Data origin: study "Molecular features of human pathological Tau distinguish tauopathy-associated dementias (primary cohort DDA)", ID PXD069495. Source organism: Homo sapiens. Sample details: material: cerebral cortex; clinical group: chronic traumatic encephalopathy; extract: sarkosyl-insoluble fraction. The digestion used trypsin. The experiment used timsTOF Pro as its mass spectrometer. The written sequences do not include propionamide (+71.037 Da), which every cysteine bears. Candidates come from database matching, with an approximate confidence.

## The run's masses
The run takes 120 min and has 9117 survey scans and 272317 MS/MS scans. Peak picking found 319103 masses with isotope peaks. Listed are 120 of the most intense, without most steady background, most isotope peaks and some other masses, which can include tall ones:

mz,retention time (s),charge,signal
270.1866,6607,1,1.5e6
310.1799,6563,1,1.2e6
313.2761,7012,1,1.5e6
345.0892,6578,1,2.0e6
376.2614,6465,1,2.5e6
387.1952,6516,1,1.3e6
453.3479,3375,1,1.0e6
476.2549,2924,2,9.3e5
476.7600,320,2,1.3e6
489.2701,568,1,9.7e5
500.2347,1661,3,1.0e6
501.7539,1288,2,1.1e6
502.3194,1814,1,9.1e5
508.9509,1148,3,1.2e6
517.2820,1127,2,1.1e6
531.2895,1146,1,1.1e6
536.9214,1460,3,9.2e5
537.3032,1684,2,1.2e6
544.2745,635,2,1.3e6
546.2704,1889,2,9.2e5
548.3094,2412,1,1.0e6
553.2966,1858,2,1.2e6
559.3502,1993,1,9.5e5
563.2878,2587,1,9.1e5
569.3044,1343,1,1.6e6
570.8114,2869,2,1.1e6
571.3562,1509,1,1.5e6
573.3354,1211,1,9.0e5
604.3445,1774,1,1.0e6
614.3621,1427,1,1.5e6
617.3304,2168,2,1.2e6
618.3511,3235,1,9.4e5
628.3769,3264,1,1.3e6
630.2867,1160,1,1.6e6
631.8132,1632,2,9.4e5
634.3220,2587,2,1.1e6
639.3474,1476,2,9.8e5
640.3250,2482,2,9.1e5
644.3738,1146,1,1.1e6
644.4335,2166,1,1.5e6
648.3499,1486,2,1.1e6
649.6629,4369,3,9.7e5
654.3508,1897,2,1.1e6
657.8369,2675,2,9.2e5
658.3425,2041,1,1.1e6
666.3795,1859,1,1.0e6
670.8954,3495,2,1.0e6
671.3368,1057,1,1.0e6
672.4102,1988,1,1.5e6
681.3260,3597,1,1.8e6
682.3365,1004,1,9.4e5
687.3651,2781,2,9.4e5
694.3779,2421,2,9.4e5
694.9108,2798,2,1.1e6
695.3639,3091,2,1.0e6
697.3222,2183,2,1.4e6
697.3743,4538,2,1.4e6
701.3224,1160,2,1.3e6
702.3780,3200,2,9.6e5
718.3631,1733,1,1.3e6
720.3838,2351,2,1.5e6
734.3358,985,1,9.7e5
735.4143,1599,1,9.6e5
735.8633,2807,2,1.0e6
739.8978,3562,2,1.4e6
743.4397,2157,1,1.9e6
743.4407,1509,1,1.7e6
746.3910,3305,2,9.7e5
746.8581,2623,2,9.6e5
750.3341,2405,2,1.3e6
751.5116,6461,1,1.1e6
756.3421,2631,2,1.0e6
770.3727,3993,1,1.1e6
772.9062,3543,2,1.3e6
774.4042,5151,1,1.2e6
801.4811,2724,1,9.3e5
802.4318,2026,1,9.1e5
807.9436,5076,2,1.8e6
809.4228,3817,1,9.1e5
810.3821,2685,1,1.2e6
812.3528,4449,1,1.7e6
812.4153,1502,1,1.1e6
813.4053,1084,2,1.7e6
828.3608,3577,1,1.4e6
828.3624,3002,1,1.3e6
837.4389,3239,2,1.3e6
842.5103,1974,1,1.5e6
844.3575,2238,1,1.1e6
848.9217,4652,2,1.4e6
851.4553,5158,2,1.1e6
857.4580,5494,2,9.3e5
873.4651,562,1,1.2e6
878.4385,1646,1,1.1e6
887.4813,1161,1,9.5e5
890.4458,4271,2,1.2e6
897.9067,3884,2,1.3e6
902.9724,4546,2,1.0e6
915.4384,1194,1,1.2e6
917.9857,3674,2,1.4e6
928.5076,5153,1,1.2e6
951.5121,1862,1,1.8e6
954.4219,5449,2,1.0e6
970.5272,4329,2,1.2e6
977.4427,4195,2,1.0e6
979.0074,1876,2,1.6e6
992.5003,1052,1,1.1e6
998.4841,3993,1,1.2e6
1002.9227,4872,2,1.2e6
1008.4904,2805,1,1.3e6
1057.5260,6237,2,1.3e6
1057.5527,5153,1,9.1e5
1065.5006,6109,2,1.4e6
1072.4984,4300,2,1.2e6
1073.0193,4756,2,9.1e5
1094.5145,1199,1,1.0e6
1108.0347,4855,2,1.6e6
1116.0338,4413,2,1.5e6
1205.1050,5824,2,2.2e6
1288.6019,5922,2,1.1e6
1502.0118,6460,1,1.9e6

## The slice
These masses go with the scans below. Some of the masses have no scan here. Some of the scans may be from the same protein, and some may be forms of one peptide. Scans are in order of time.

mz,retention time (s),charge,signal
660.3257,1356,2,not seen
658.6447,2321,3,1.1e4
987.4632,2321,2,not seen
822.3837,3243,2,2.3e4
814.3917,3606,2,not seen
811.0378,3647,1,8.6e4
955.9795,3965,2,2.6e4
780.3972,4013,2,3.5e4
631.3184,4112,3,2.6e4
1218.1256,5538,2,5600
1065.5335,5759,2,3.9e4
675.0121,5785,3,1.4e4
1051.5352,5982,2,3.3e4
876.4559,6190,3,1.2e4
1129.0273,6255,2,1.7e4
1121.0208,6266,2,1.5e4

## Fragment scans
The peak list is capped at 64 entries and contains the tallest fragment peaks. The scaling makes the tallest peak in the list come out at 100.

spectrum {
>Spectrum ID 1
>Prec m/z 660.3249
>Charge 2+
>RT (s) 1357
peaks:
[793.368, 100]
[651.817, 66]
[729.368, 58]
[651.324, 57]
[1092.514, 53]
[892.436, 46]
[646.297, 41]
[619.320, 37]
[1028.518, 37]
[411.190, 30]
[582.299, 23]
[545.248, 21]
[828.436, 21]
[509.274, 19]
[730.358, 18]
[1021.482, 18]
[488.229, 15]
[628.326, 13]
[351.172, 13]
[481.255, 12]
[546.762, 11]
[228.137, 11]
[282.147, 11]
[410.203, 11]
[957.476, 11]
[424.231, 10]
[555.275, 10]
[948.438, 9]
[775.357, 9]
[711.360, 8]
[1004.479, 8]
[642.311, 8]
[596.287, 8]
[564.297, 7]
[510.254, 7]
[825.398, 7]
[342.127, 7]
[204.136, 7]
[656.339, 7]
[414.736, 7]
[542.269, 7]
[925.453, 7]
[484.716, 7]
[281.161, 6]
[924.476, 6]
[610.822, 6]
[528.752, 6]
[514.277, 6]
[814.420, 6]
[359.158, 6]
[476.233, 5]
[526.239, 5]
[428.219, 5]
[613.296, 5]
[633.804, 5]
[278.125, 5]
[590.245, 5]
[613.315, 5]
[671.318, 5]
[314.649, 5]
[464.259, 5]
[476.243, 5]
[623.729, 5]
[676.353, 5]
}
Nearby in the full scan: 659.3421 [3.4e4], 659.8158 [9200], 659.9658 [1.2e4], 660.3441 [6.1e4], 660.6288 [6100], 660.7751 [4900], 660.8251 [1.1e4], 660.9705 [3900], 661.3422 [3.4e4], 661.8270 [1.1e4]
Fragment ions: y(2)+ = 204.136; y(3)+ = 351.172; y(4)+ = 488.229; y(5)+ = 545.248; y(6)+ = 646.297; y(7)+ = 793.368; y(8)+ = 892.436; y(9)+ = 1021.482; y(10)+ = 1092.514; y(10)++ = 546.762; y(11)++ = 596.287; b(2)+ = 228.137; b(4)+ = 428.219; y(4)-CH4SO+ = 424.231; y(5)-CH4SO+ = 481.255; y(6)-CH4SO+ = 582.299; y(6)-H2O++ = 314.649; y(7)-CH4SO+ = 729.368; y(7)-H2O+ = 775.357; y(8)-CH4SO+ = 828.436; y(9)-CH4SO+ = 957.476; y(10)-CH4SO+ = 1028.518; y(11)-CH4SO++ = 564.297; b(3)-H2O+ = 281.161; b(3)-NH3+ = 282.147; b(4)-H2O+ = 410.203; b(4)-NH3+ = 411.190; b(5)-H2O+ = 509.274; b(5)-NH3+ = 510.254; b(6)-H2O+ = 656.339; b(8)-H2O+ = 814.420; b(9)-H2O++ = 476.233; prec-CH4SO++ = 628.326; prec-H2O++ = 651.324; prec-NH3++ = 651.817
Proposed peptide: QVAEVFTGHM(ox)GK, very high, 99%

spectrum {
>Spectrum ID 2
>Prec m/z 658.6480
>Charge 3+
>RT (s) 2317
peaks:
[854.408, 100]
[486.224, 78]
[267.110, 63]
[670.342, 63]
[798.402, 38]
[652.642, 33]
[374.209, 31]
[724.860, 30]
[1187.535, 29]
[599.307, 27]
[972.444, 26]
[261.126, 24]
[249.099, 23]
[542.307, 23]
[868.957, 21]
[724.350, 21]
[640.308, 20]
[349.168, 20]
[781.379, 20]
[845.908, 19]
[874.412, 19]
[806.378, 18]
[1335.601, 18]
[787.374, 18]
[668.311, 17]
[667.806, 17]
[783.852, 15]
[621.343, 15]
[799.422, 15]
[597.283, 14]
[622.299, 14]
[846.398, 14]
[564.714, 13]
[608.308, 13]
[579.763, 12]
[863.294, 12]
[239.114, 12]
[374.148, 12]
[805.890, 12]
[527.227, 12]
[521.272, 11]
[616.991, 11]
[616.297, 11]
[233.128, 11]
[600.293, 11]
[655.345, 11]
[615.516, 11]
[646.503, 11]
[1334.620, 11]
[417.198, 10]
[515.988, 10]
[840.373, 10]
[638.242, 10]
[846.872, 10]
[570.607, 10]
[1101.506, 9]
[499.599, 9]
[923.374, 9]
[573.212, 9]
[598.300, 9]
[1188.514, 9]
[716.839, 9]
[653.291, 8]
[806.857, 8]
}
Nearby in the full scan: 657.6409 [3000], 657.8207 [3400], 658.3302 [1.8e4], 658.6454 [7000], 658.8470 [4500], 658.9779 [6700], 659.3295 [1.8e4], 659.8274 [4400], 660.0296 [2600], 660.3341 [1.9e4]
Fragment ions: y(2)+ = 349.168; y(3)+ = 486.224; y(4)+ = 599.307; y(5)+ = 670.342; y(6)+ = 798.402; y(7)+ = 972.444; y(9)+ = 1187.535; y(10)+ = 1334.620; y(10)++ = 667.806; y(11)++ = 724.350; y(12)++ = 805.890; y(13)++ = 854.408; b(2)+ = 267.110; b(4)+ = 527.227; b(5)+ = 640.308; b(6)+ = 787.374; b(7)+ = 874.412; y(6)-NH3+ = 781.379; y(13)-NH3++ = 845.908; b(2)-H2O+ = 249.099; b(5)-H2O+ = 622.299; b(9)-H2O++ = 579.763; a(2)+ = 239.114; prec-H2O+++ = 652.642; int. CQA = 374.148; int. PYL = 374.209; int. PYLF = 521.272; int. PYLFS = 608.308; y(10)++ iso1 = 668.311
Proposed peptide: EHPYLFSQCQAIHCR, very high, 99%

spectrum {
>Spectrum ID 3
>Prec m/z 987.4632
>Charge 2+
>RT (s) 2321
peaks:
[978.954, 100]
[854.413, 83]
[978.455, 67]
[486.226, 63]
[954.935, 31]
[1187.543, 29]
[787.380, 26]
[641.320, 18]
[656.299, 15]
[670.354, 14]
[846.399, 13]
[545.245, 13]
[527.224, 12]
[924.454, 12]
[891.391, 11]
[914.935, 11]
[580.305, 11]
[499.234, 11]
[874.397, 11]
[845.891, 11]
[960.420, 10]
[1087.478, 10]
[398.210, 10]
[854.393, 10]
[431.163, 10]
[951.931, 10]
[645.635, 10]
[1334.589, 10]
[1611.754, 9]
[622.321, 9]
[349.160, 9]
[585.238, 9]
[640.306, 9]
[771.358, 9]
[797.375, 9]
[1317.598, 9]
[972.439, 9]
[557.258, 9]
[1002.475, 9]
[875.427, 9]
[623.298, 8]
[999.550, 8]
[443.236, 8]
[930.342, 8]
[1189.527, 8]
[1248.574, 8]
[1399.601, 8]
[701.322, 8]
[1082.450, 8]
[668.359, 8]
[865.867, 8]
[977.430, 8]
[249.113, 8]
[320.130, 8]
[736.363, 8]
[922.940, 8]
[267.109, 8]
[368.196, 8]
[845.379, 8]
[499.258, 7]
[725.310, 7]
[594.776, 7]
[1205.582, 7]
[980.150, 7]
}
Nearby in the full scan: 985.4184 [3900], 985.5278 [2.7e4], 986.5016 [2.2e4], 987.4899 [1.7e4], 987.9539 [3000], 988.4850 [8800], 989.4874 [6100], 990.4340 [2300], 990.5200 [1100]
The same neutral mass as scan 2, at another charge and at about the same time. The peaks in common include scan 2's b(6)+, b(7)+, y(2)+, y(3)+, y(5)+, y(7)+, y(9)+ and y(13)++.
Fragment ions: y(2)+ = 349.160; y(3)+ = 486.226; y(5)+ = 670.354; y(7)+ = 972.439; y(9)+ = 1187.543; y(10)+ = 1334.589; y(13)++ = 854.413; y(14)++ = 922.940; b(2)+ = 267.109; b(4)+ = 527.224; b(5)+ = 640.306; b(6)+ = 787.380; b(7)+ = 874.397; b(8)+ = 1002.475; y(10)-NH3+ = 1317.598; y(12)-NH3++ = 797.375; y(13)-NH3++ = 845.891; b(14)-H2O++ = 891.391; a(4)+ = 499.234; prec-H2O++ = 978.455; prec-NH3++ = 978.954; int. PYLFSQ = 736.363; y(13)-NH3++ iso1 = 846.399
Proposed peptide: EHPYLFSQCQAIHCR, very high, 99%

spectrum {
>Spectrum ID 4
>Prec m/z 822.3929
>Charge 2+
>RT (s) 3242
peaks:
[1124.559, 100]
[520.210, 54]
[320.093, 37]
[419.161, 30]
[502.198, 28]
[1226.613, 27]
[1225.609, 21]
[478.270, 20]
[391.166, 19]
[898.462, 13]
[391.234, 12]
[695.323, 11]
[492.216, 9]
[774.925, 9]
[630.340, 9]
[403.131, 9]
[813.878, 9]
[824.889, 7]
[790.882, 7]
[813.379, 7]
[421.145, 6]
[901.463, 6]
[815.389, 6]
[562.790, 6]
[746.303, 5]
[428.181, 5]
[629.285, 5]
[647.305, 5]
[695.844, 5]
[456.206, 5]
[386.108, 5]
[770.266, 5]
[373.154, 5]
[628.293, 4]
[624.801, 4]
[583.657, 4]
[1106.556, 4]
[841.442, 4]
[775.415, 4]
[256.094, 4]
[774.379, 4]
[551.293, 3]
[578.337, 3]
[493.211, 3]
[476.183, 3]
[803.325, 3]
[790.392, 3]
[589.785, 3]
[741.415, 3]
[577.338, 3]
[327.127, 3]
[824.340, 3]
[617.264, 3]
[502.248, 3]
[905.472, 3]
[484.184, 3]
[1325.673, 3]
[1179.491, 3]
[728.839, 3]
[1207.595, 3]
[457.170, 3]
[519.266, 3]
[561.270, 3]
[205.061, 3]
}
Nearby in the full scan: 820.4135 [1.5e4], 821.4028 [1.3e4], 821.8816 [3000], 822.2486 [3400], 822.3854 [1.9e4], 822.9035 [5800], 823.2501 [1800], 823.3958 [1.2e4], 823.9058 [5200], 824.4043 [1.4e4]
Fragment ions: y(3)+ = 391.234; y(4)+ = 478.270; y(5)+ = 577.338; y(7)+ = 841.442; y(8)+ = 898.462; y(10)+ = 1124.559; y(10)++ = 562.790; y(11)+ = 1225.609; b(2)+ = 205.061; b(3)+ = 320.093; b(4)+ = 419.161; b(5)+ = 520.210; b(6)+ = 617.264; b(7)+ = 746.303; b(8)+ = 803.325; y(10)-H2O+ = 1106.556; y(11)-H2O+ = 1207.595; b(3)-CH4SO+ = 256.094; b(5)-CH4SO+ = 456.206; b(5)-H2O+ = 502.198; a(4)+ = 391.166; a(5)+ = 492.216; prec-H2O++ = 813.379; prec-NH3++ = 813.878; int. PEGTYV = 647.305; y(11)+ iso1 = 1226.613
Proposed peptide: M(ox)GDVTPEGTYVSPFK, very high, 99%

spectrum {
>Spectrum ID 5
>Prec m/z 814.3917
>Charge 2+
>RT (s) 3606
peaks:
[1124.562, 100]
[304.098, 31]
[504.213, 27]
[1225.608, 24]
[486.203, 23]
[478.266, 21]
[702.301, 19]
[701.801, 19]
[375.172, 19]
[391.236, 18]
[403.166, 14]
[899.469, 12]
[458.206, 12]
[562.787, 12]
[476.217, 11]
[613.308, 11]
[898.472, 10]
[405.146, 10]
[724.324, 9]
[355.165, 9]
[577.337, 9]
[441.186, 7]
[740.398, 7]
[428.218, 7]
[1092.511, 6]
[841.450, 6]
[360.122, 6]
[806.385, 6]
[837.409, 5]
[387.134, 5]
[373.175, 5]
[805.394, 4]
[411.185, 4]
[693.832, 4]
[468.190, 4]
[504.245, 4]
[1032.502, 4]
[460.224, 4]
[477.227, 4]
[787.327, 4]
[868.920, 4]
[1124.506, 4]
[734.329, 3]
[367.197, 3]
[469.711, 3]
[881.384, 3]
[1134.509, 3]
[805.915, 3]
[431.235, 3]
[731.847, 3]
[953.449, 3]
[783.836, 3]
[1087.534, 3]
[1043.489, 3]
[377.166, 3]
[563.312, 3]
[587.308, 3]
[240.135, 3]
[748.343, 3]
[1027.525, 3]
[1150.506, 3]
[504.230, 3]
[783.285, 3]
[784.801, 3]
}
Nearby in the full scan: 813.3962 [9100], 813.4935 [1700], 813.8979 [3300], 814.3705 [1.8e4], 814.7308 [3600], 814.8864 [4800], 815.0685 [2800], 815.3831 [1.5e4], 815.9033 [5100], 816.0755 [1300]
Relative to scan 4, this peptide measures about 16.00 Da lighter. Shared peaks include that scan's y(3)+, y(4)+, y(5)+, y(7)+, y(8)+, y(10)+, y(10)++ and y(11)+. Shifted by that mass: scan 4's b(3)+ to 304.098, b(4)+ to 403.166, b(5)+ to 504.213, b(8)+ to 787.327.
Fragment ions: y(3)+ = 391.236; y(4)+ = 478.266; y(5)+ = 577.337; y(6)+ = 740.398; y(7)+ = 841.450; y(8)+ = 898.472; y(9)+ = 1027.525; y(10)+ = 1124.562; y(10)++ = 562.787; y(11)+ = 1225.608; y(11)++ = 613.308; b(3)+ = 304.098; b(4)+ = 403.166; b(5)+ = 504.213; b(8)+ = 787.327; b(11)+ = 1150.506; b(5)-H2O+ = 486.203; a(4)+ = 375.172; a(5)+ = 476.217; prec-H2O++ = 805.394; int. GDVT = 373.175
Proposed peptide: MGDVTPEGTYVSPFK, very high, 99%

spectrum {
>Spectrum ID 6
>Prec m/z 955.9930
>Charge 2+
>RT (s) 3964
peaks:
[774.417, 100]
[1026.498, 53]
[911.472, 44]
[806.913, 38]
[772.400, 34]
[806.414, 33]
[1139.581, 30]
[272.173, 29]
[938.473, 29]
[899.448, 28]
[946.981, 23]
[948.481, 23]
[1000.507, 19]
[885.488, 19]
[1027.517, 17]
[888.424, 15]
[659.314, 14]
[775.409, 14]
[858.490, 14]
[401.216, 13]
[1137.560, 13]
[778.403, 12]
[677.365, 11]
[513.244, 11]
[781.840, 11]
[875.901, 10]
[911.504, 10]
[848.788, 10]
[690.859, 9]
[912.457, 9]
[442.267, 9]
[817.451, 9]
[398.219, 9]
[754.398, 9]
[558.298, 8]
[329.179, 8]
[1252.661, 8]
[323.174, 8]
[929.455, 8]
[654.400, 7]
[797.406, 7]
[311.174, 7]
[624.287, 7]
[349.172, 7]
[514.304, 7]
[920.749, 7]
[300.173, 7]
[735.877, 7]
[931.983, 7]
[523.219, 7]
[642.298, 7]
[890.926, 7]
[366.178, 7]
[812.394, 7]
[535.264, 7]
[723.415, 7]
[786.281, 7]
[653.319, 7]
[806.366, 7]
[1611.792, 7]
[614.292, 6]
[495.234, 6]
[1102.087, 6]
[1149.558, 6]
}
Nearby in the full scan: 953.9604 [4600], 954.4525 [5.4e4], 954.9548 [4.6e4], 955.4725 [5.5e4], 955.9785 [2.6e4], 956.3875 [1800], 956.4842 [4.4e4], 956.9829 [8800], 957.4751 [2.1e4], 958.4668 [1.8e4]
Fragment ions: y(2)+ = 272.173; y(3)+ = 401.216; y(4)+ = 514.304; y(5)+ = 677.365; y(6)+ = 774.417; y(7)+ = 911.472; y(8)+ = 1026.498; y(9)+ = 1139.581; y(10)+ = 1252.661; y(11)++ = 690.859; y(14)+ = 1611.792; y(14)++ = 806.414; y(15)++ = 899.448; b(2)+ = 300.173; b(6)+ = 659.314; b(7)+ = 772.400; b(8)+ = 885.488; b(9)+ = 1000.507; b(10)+ = 1137.560; y(14)-H2O++ = 797.406; y(15)-NH3++ = 890.926; b(5)-H2O+ = 513.244; b(6)-NH3+ = 642.298; b(7)-H2O+ = 754.398; prec-H2O++ = 946.981; int. IDH = 366.178; int. SQLI = 442.267; y(14)++ iso1 = 806.913
Proposed peptide: IWGSSQLIDHPYLEPR, very high, 99%

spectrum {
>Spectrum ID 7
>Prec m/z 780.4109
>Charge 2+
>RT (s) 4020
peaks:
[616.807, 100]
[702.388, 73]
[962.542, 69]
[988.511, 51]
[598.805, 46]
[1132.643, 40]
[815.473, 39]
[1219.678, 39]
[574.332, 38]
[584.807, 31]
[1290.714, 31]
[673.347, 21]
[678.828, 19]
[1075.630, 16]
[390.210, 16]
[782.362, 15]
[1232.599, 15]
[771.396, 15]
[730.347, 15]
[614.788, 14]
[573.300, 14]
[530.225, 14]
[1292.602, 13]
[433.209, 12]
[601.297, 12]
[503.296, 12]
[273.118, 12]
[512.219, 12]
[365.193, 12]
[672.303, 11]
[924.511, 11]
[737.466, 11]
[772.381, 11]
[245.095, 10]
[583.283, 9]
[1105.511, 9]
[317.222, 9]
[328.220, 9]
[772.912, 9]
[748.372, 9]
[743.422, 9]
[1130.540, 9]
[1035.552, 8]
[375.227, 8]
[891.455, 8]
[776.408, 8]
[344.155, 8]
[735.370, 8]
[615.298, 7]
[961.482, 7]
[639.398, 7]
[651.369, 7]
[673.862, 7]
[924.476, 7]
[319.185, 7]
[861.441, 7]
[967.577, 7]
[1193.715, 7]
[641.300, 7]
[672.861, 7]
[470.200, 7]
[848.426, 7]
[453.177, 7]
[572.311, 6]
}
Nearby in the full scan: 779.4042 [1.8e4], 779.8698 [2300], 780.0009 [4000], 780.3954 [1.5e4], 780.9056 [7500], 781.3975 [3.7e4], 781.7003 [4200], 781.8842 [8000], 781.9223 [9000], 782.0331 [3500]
Fragment ions: y(3)+ = 317.222; y(7)+ = 735.370; y(9)+ = 891.455; y(10)+ = 988.511; y(12)+ = 1232.599; y(12)++ = 616.807; y(13)++ = 673.347; b(3)+ = 328.220; b(5)+ = 572.311; y(10)-CH4SO+ = 924.511; y(12)-CH4SO++ = 584.807
Proposed peptide: TLLPM(ox)PGVM(ox)VGDIGK, high, 90%

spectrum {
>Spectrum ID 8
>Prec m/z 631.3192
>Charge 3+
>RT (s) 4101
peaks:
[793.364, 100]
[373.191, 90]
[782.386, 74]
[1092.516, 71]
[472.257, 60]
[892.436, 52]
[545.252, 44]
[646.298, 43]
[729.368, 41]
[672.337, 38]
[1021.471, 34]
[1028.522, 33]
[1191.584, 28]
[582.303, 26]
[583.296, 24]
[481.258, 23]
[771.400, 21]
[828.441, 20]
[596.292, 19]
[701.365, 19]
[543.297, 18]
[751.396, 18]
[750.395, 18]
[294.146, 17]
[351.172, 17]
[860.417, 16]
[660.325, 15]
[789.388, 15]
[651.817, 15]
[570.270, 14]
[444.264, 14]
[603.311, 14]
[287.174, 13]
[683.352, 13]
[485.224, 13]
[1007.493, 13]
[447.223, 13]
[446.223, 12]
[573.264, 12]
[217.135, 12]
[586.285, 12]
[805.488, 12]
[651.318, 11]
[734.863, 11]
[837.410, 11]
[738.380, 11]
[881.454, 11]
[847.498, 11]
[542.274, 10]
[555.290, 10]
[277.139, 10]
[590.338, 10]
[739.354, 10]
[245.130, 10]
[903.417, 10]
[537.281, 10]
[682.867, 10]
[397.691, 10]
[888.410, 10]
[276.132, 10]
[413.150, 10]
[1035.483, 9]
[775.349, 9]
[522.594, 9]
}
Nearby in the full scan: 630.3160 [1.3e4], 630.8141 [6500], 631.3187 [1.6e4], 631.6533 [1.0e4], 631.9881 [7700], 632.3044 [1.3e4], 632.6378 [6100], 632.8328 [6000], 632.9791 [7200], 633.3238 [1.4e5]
Against scan 1, the neutral mass is about 572.30 Da heavier. Recurring here: that scan's y(3)+, y(5)+, y(6)+, y(7)+, y(8)+, y(9)+, y(10)+ and y(11)++.
Fragment ions: y(3)+ = 351.172; y(5)+ = 545.252; y(6)+ = 646.298; y(7)+ = 793.364; y(8)+ = 892.436; y(9)+ = 1021.471; y(10)+ = 1092.516; y(11)+ = 1191.584; y(11)++ = 596.292; y(12)++ = 660.325; y(14)++ = 782.386; b(6)+ = 701.365; b(14)++ = 771.400; y(3)-CH4SO+ = 287.174; y(6)-CH4SO+ = 582.303; y(7)-CH4SO+ = 729.368; y(7)-H2O+ = 775.349; y(8)-CH4SO+ = 828.441; y(10)-CH4SO+ = 1028.522; y(12)-H2O++ = 651.318; y(12)-NH3++ = 651.817; y(15)-H2O++ = 837.410; b(5)-H2O+ = 555.290; b(6)-H2O+ = 683.352; int. PF-CO = 217.135; int. PF = 245.130; int. AEVF = 447.223; int. PFQV = 472.257; int. PFQVA = 543.297; int. PFQVAE = 672.337
Proposed peptide: LSQPFQVAEVFTGHM(ox)GK, very high, 99%

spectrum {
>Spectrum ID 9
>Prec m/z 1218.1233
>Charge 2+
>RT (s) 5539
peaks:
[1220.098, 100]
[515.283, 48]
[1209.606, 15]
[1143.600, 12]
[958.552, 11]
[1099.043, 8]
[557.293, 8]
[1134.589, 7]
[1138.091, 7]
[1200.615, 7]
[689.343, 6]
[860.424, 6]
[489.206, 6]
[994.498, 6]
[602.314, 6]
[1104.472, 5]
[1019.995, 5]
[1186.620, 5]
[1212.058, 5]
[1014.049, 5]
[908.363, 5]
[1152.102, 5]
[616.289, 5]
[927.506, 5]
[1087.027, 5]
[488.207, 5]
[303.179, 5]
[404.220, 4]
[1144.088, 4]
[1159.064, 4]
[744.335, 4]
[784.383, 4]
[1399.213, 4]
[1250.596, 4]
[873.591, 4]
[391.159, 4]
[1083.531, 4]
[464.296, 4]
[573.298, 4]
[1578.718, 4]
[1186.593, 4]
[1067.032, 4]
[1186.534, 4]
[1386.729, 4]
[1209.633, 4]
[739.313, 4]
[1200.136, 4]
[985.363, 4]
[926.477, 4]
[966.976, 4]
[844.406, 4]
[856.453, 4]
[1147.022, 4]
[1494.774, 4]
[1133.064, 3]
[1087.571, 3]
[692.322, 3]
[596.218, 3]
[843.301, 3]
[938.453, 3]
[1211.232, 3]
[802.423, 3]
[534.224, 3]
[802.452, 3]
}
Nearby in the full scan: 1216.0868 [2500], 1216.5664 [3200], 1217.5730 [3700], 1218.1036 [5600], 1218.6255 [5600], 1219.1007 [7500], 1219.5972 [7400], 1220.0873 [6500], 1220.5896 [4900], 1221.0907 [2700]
Fragment ions: no assignments
Proposed peptide: no reliable match

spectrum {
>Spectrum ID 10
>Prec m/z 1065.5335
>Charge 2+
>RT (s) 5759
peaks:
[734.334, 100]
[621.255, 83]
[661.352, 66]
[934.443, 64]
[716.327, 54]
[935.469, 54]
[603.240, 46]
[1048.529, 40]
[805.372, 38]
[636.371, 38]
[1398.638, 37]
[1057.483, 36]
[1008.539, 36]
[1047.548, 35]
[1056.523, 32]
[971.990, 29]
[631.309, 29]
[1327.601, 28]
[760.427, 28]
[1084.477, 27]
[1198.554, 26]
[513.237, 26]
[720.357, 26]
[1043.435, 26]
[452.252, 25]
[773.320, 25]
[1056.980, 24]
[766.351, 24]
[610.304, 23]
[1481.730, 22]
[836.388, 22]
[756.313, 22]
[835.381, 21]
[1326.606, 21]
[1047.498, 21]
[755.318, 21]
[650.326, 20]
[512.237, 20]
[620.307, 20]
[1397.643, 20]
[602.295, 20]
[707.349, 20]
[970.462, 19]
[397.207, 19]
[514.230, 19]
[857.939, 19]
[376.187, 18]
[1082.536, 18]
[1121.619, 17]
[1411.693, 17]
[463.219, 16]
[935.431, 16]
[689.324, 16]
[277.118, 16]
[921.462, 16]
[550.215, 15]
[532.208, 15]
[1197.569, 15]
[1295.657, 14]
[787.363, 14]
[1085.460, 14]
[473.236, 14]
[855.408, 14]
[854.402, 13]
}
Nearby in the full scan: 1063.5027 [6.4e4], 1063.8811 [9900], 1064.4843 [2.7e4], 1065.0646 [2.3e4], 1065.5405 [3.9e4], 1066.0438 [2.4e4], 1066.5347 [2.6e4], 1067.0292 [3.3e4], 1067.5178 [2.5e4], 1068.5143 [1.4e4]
Fragment ions: y(4)+ = 452.252; y(6)+ = 636.371; y(10)+ = 1008.539; y(11)+ = 1121.619; y(12)+ = 1295.657; y(14)+ = 1481.730; b(2)+ = 277.118; b(3)+ = 376.187; b(4)+ = 463.219; b(7)+ = 720.357; b(8)+ = 835.381; b(6)-H2O+ = 631.309; prec-H2O++ = 1056.523; b(8)+ iso1 = 836.388
Proposed peptide: FEVSSVADCLDSAVALAAYK, very high, 99%
Probably co-isolated: TAFDDAIAELDTLNEDSYK (2+, m/z 1065.99): y(3)+ = 397.207; y(4)+ = 512.237; b(5)+ = 550.215; b(6)+ = 621.255; b(7)+ = 734.334; y(6)+ = 755.318; b(8)+ = 805.372; b(10)+ = 1047.498; y(9)+ = 1084.477; y(10)+ = 1197.569; y(11)+ = 1326.606; y(12)+ = 1397.643

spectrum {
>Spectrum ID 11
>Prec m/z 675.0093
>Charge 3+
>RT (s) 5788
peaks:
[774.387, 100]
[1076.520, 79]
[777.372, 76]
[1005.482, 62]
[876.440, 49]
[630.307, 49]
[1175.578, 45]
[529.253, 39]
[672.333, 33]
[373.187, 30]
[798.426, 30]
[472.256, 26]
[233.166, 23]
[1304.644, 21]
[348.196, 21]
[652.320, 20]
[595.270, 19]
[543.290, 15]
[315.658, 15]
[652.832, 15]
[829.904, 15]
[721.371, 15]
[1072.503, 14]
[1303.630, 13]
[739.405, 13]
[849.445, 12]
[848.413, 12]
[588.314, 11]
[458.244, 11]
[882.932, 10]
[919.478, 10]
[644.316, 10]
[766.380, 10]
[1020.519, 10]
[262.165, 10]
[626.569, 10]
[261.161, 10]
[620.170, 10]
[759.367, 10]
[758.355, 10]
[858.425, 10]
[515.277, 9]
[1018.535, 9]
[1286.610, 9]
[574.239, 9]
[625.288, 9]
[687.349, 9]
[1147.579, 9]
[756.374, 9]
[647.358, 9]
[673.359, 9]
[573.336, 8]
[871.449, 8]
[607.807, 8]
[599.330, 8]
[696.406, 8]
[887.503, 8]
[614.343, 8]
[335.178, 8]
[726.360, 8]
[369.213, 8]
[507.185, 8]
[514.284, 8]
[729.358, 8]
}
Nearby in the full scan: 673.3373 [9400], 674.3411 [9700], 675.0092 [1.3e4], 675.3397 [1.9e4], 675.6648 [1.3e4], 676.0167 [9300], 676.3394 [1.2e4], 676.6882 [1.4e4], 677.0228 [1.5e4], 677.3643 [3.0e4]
Fragment ions: y(3)+ = 335.178; y(5)+ = 529.253; y(6)+ = 630.307; y(6)++ = 315.658; y(7)+ = 777.372; y(8)+ = 876.440; y(9)+ = 1005.482; y(10)+ = 1076.520; y(11)+ = 1175.578; y(12)+ = 1303.630; y(12)++ = 652.320; y(14)++ = 774.387; b(2)+ = 261.161; b(3)+ = 348.196; b(9)+ = 1018.535; b(10)+ = 1147.579; y(7)-H2O+ = 759.367; y(8)-H2O+ = 858.425; y(12)-NH3+ = 1286.610; y(15)-NH3++ = 829.904; b(4)-H2O+ = 458.244; a(2)+ = 233.166; int. QPF = 373.187; int. PFQV = 472.256; int. PFQVA = 543.290; int. PFQVAE = 672.333; y(12)+ iso1 = 1304.644
Proposed peptide: FLSQPFQVAEVFTGHMGK, very high, 99%

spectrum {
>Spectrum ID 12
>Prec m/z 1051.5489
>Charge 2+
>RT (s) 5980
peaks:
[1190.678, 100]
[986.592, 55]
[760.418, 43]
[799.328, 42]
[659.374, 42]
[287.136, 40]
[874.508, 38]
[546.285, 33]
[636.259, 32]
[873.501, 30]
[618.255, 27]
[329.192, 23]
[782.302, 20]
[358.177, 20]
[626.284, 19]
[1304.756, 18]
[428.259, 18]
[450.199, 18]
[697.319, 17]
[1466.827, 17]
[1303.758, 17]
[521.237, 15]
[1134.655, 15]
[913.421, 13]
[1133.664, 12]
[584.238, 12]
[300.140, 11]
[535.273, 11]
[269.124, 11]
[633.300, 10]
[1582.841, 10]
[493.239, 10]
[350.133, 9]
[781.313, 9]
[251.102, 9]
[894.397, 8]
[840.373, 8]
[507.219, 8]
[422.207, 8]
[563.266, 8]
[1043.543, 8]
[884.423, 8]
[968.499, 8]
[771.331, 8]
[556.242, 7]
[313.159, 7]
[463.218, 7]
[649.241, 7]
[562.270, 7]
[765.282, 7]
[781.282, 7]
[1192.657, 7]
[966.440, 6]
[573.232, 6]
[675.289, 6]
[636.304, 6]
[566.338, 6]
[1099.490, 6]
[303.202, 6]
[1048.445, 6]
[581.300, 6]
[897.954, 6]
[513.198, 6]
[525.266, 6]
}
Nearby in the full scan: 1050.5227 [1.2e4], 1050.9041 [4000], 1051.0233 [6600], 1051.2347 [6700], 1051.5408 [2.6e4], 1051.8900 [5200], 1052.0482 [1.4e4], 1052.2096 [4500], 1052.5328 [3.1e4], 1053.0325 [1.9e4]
Fragment ions: y(3)+ = 303.202; y(5)+ = 546.285; y(6)+ = 659.374; y(7)+ = 760.418; y(8)+ = 873.501; y(9)+ = 986.592; y(10)+ = 1133.664; y(11)+ = 1190.678; y(12)+ = 1303.758; y(13)+ = 1466.827; b(3)+ = 287.136; b(4)+ = 450.199; b(5)+ = 521.237; b(6)+ = 636.259; b(7)+ = 799.328; b(3)-H2O+ = 269.124; b(6)-H2O+ = 618.255; b(7)-H2O+ = 781.313; b(7)-NH3+ = 782.302; b(8)-H2O+ = 894.397; b(10)-NH3+ = 1099.490; a(4)+ = 422.207; a(5)+ = 493.239; a(7)+ = 771.331; int. YAD = 350.133; int. ADYI = 463.218; int. YADY = 513.198; y(12)+ iso1 = 1304.756
Proposed peptide: SQAYADYIGFILTLNEGVK, very high, 99%

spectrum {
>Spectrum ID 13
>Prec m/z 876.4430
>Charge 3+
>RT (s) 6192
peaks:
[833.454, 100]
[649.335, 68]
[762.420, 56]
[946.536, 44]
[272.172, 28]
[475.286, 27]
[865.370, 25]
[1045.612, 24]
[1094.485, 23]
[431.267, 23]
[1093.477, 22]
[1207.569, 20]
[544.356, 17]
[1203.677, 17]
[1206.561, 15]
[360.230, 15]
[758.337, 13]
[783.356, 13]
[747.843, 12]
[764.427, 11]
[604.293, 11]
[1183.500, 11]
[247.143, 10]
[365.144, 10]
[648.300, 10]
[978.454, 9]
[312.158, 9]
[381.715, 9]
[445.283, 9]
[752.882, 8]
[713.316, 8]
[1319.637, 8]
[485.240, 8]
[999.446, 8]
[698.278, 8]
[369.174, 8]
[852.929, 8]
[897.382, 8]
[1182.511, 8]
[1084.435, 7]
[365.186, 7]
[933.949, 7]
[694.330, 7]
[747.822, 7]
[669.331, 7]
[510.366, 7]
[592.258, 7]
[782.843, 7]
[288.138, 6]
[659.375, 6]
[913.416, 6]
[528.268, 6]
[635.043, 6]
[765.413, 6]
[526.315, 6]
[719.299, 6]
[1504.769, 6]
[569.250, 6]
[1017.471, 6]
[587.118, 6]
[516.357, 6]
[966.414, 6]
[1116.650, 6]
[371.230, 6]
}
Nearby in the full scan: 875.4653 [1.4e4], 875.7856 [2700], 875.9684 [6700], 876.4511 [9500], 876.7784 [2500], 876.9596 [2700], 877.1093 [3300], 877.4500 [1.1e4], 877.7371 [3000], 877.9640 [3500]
Fragment ions: y(4)+ = 475.286; y(5)+ = 649.335; y(6)+ = 762.420; y(6)++ = 381.715; y(7)+ = 833.454; y(8)+ = 946.536; y(9)+ = 1045.612; y(10)+ = 1116.650; y(11)+ = 1203.677; b(7)+ = 698.278; b(9)+ = 897.382; b(12)+ = 1182.511; y(3)-NH3+ = 371.230; y(14)-NH3++ = 764.427; int. LC = 288.138
Proposed peptide: GGYFSGEQAGEVLESAVLALCSQLK, high, 90%

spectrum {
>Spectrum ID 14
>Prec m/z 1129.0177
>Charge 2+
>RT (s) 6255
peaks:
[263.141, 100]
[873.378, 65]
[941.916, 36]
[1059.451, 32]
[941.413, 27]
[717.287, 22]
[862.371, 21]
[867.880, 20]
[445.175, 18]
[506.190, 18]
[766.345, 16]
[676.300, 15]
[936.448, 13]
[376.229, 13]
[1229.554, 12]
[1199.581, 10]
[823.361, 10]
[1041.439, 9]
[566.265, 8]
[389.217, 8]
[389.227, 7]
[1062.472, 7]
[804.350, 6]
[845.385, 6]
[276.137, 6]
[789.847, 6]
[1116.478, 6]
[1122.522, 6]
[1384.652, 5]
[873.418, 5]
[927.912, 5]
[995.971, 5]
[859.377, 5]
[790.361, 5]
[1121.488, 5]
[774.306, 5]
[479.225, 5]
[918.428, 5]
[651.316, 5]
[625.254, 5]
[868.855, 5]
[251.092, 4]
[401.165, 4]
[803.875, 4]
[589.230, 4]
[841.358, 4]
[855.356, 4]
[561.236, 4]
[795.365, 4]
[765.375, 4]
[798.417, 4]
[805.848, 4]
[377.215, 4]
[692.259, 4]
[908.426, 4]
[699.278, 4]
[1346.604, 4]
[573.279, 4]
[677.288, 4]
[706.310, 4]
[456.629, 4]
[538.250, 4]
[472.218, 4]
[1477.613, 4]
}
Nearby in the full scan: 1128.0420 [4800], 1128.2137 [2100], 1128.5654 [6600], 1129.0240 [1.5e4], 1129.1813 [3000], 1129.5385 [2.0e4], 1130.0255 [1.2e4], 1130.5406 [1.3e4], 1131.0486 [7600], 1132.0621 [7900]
Fragment ions: y(2)+ = 263.141; y(3)+ = 376.229; y(6)+ = 798.417; y(11)+ = 1384.652; b(4)+ = 445.175; b(6)+ = 589.230; b(7)+ = 717.287; b(8)+ = 774.306; b(9)+ = 873.378; b(10)+ = 1059.451; b(11)+ = 1116.478; b(12)+ = 1229.554; b(7)-H2O+ = 699.278; b(9)-H2O+ = 855.356; b(10)-H2O+ = 1041.439; a(6)+ = 561.236; a(9)+ = 845.385; int. FQ = 276.137; int. QFL = 389.217; int. GLDD = 401.165; int. WGLD = 472.218; int. DDFQ = 506.190
Proposed peptide: M(ox)EPAGSQGVWGLDDFQFLPF, high, 90% / MEP(ox)AGSQGVWGLDDFQFLPF, very low, 5%

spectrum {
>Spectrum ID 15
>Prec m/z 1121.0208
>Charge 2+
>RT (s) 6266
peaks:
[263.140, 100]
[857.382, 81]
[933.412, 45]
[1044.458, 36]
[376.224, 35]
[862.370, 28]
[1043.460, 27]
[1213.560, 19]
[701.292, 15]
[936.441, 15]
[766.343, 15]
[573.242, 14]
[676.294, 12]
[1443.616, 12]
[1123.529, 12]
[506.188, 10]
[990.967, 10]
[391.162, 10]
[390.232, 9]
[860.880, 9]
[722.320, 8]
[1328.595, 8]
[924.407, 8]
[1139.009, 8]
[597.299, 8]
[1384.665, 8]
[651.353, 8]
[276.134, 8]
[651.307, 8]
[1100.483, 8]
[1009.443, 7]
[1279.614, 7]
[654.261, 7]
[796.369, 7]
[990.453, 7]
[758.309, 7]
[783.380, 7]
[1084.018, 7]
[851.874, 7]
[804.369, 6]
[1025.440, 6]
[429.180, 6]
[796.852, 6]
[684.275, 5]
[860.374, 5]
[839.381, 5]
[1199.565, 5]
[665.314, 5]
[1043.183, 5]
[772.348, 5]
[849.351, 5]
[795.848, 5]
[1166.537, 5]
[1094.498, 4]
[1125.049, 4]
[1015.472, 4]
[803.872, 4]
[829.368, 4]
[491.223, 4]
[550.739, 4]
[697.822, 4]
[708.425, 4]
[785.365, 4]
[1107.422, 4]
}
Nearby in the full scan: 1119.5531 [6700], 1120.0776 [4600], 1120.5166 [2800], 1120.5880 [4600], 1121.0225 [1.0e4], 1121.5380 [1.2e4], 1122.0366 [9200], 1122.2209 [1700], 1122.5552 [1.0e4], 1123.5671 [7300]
Relative to scan 14, the neutral mass is about 15.99 Da lighter. Shared peaks include scan 14's y(2)+, y(3)+ and y(11)+. Shifted by that mass: scan 14's b(4)+ to 429.180, b(6)+ to 573.242, b(7)+ to 701.292, b(8)+ to 758.309, b(9)+ to 857.382.
Fragment ions: y(2)+ = 263.140; y(3)+ = 376.224; y(5)+ = 651.353; y(11)+ = 1384.665; b(4)+ = 429.180; b(6)+ = 573.242; b(7)+ = 701.292; b(8)+ = 758.309; b(9)+ = 857.382; b(10)+ = 1043.460; b(11)+ = 1100.483; b(12)+ = 1213.560; b(13)+ = 1328.595; b(14)+ = 1443.616; y(9)-H2O+ = 1123.529; b(7)-NH3+ = 684.275; b(9)-H2O+ = 839.381; b(10)-H2O+ = 1025.440; a(10)+ = 1015.472; int. FQ = 276.134; int. DFQ = 391.162; int. DDFQ = 506.188
Proposed peptide: MEPAGSQGVWGLDDFQFLPF, very high, 99%

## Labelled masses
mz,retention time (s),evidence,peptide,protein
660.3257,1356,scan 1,QVAEVFTGHM(ox)GK,ATP5F1B
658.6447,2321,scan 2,EHPYLFSQCQAIHCR,LTA4H
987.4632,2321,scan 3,EHPYLFSQCQAIHCR,LTA4H
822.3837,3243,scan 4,M(ox)GDVTPEGTYVSPFK,ACOX3
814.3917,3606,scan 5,MGDVTPEGTYVSPFK,ACOX3
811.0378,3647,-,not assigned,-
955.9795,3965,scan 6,IWGSSQLIDHPYLEPR,PTPA
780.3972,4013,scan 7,TLLPM(ox)PGVM(ox)VGDIGK,ACOX3
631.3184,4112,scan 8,LSQPFQVAEVFTGHM(ox)GK,ATP5F1B
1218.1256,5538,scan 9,not assigned,-
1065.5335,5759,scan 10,FEVSSVADCLDSAVALAAYK,ACOX3
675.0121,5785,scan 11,FLSQPFQVAEVFTGHMGK,ATP5F1B
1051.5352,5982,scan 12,SQAYADYIGFILTLNEGVK,PTPA
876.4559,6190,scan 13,GGYFSGEQAGEVLESAVLALCSQLK,ACOX3
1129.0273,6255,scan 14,M(ox)EPAGSQGVWGLDDFQFLPF (site uncertain),PTPA
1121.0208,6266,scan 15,MEPAGSQGVWGLDDFQFLPF,PTPA

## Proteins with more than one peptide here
- Scans 1, 8 and 11: 3 peptides of ATP synthase F(1) complex subunit beta, mitochondrial (ATP5F1B, P06576). These scans cover residues 463-480 of its 529 residues.
- Scans 4, 5, 7, 10 and 13: 4 peptides of Peroxisomal acyl-coenzyme A oxidase 3 (ACOX3, O15254). These scans cover residues 235-249, 277-291, 500-519 and 610-634 of its 700 residues.
- Scans 6, 12, 14 and 15: 3 peptides of Serine/threonine-protein phosphatase 2A activator (PTPA, Q15257). These scans cover residues 42-60 and 236-271 of its 358 residues.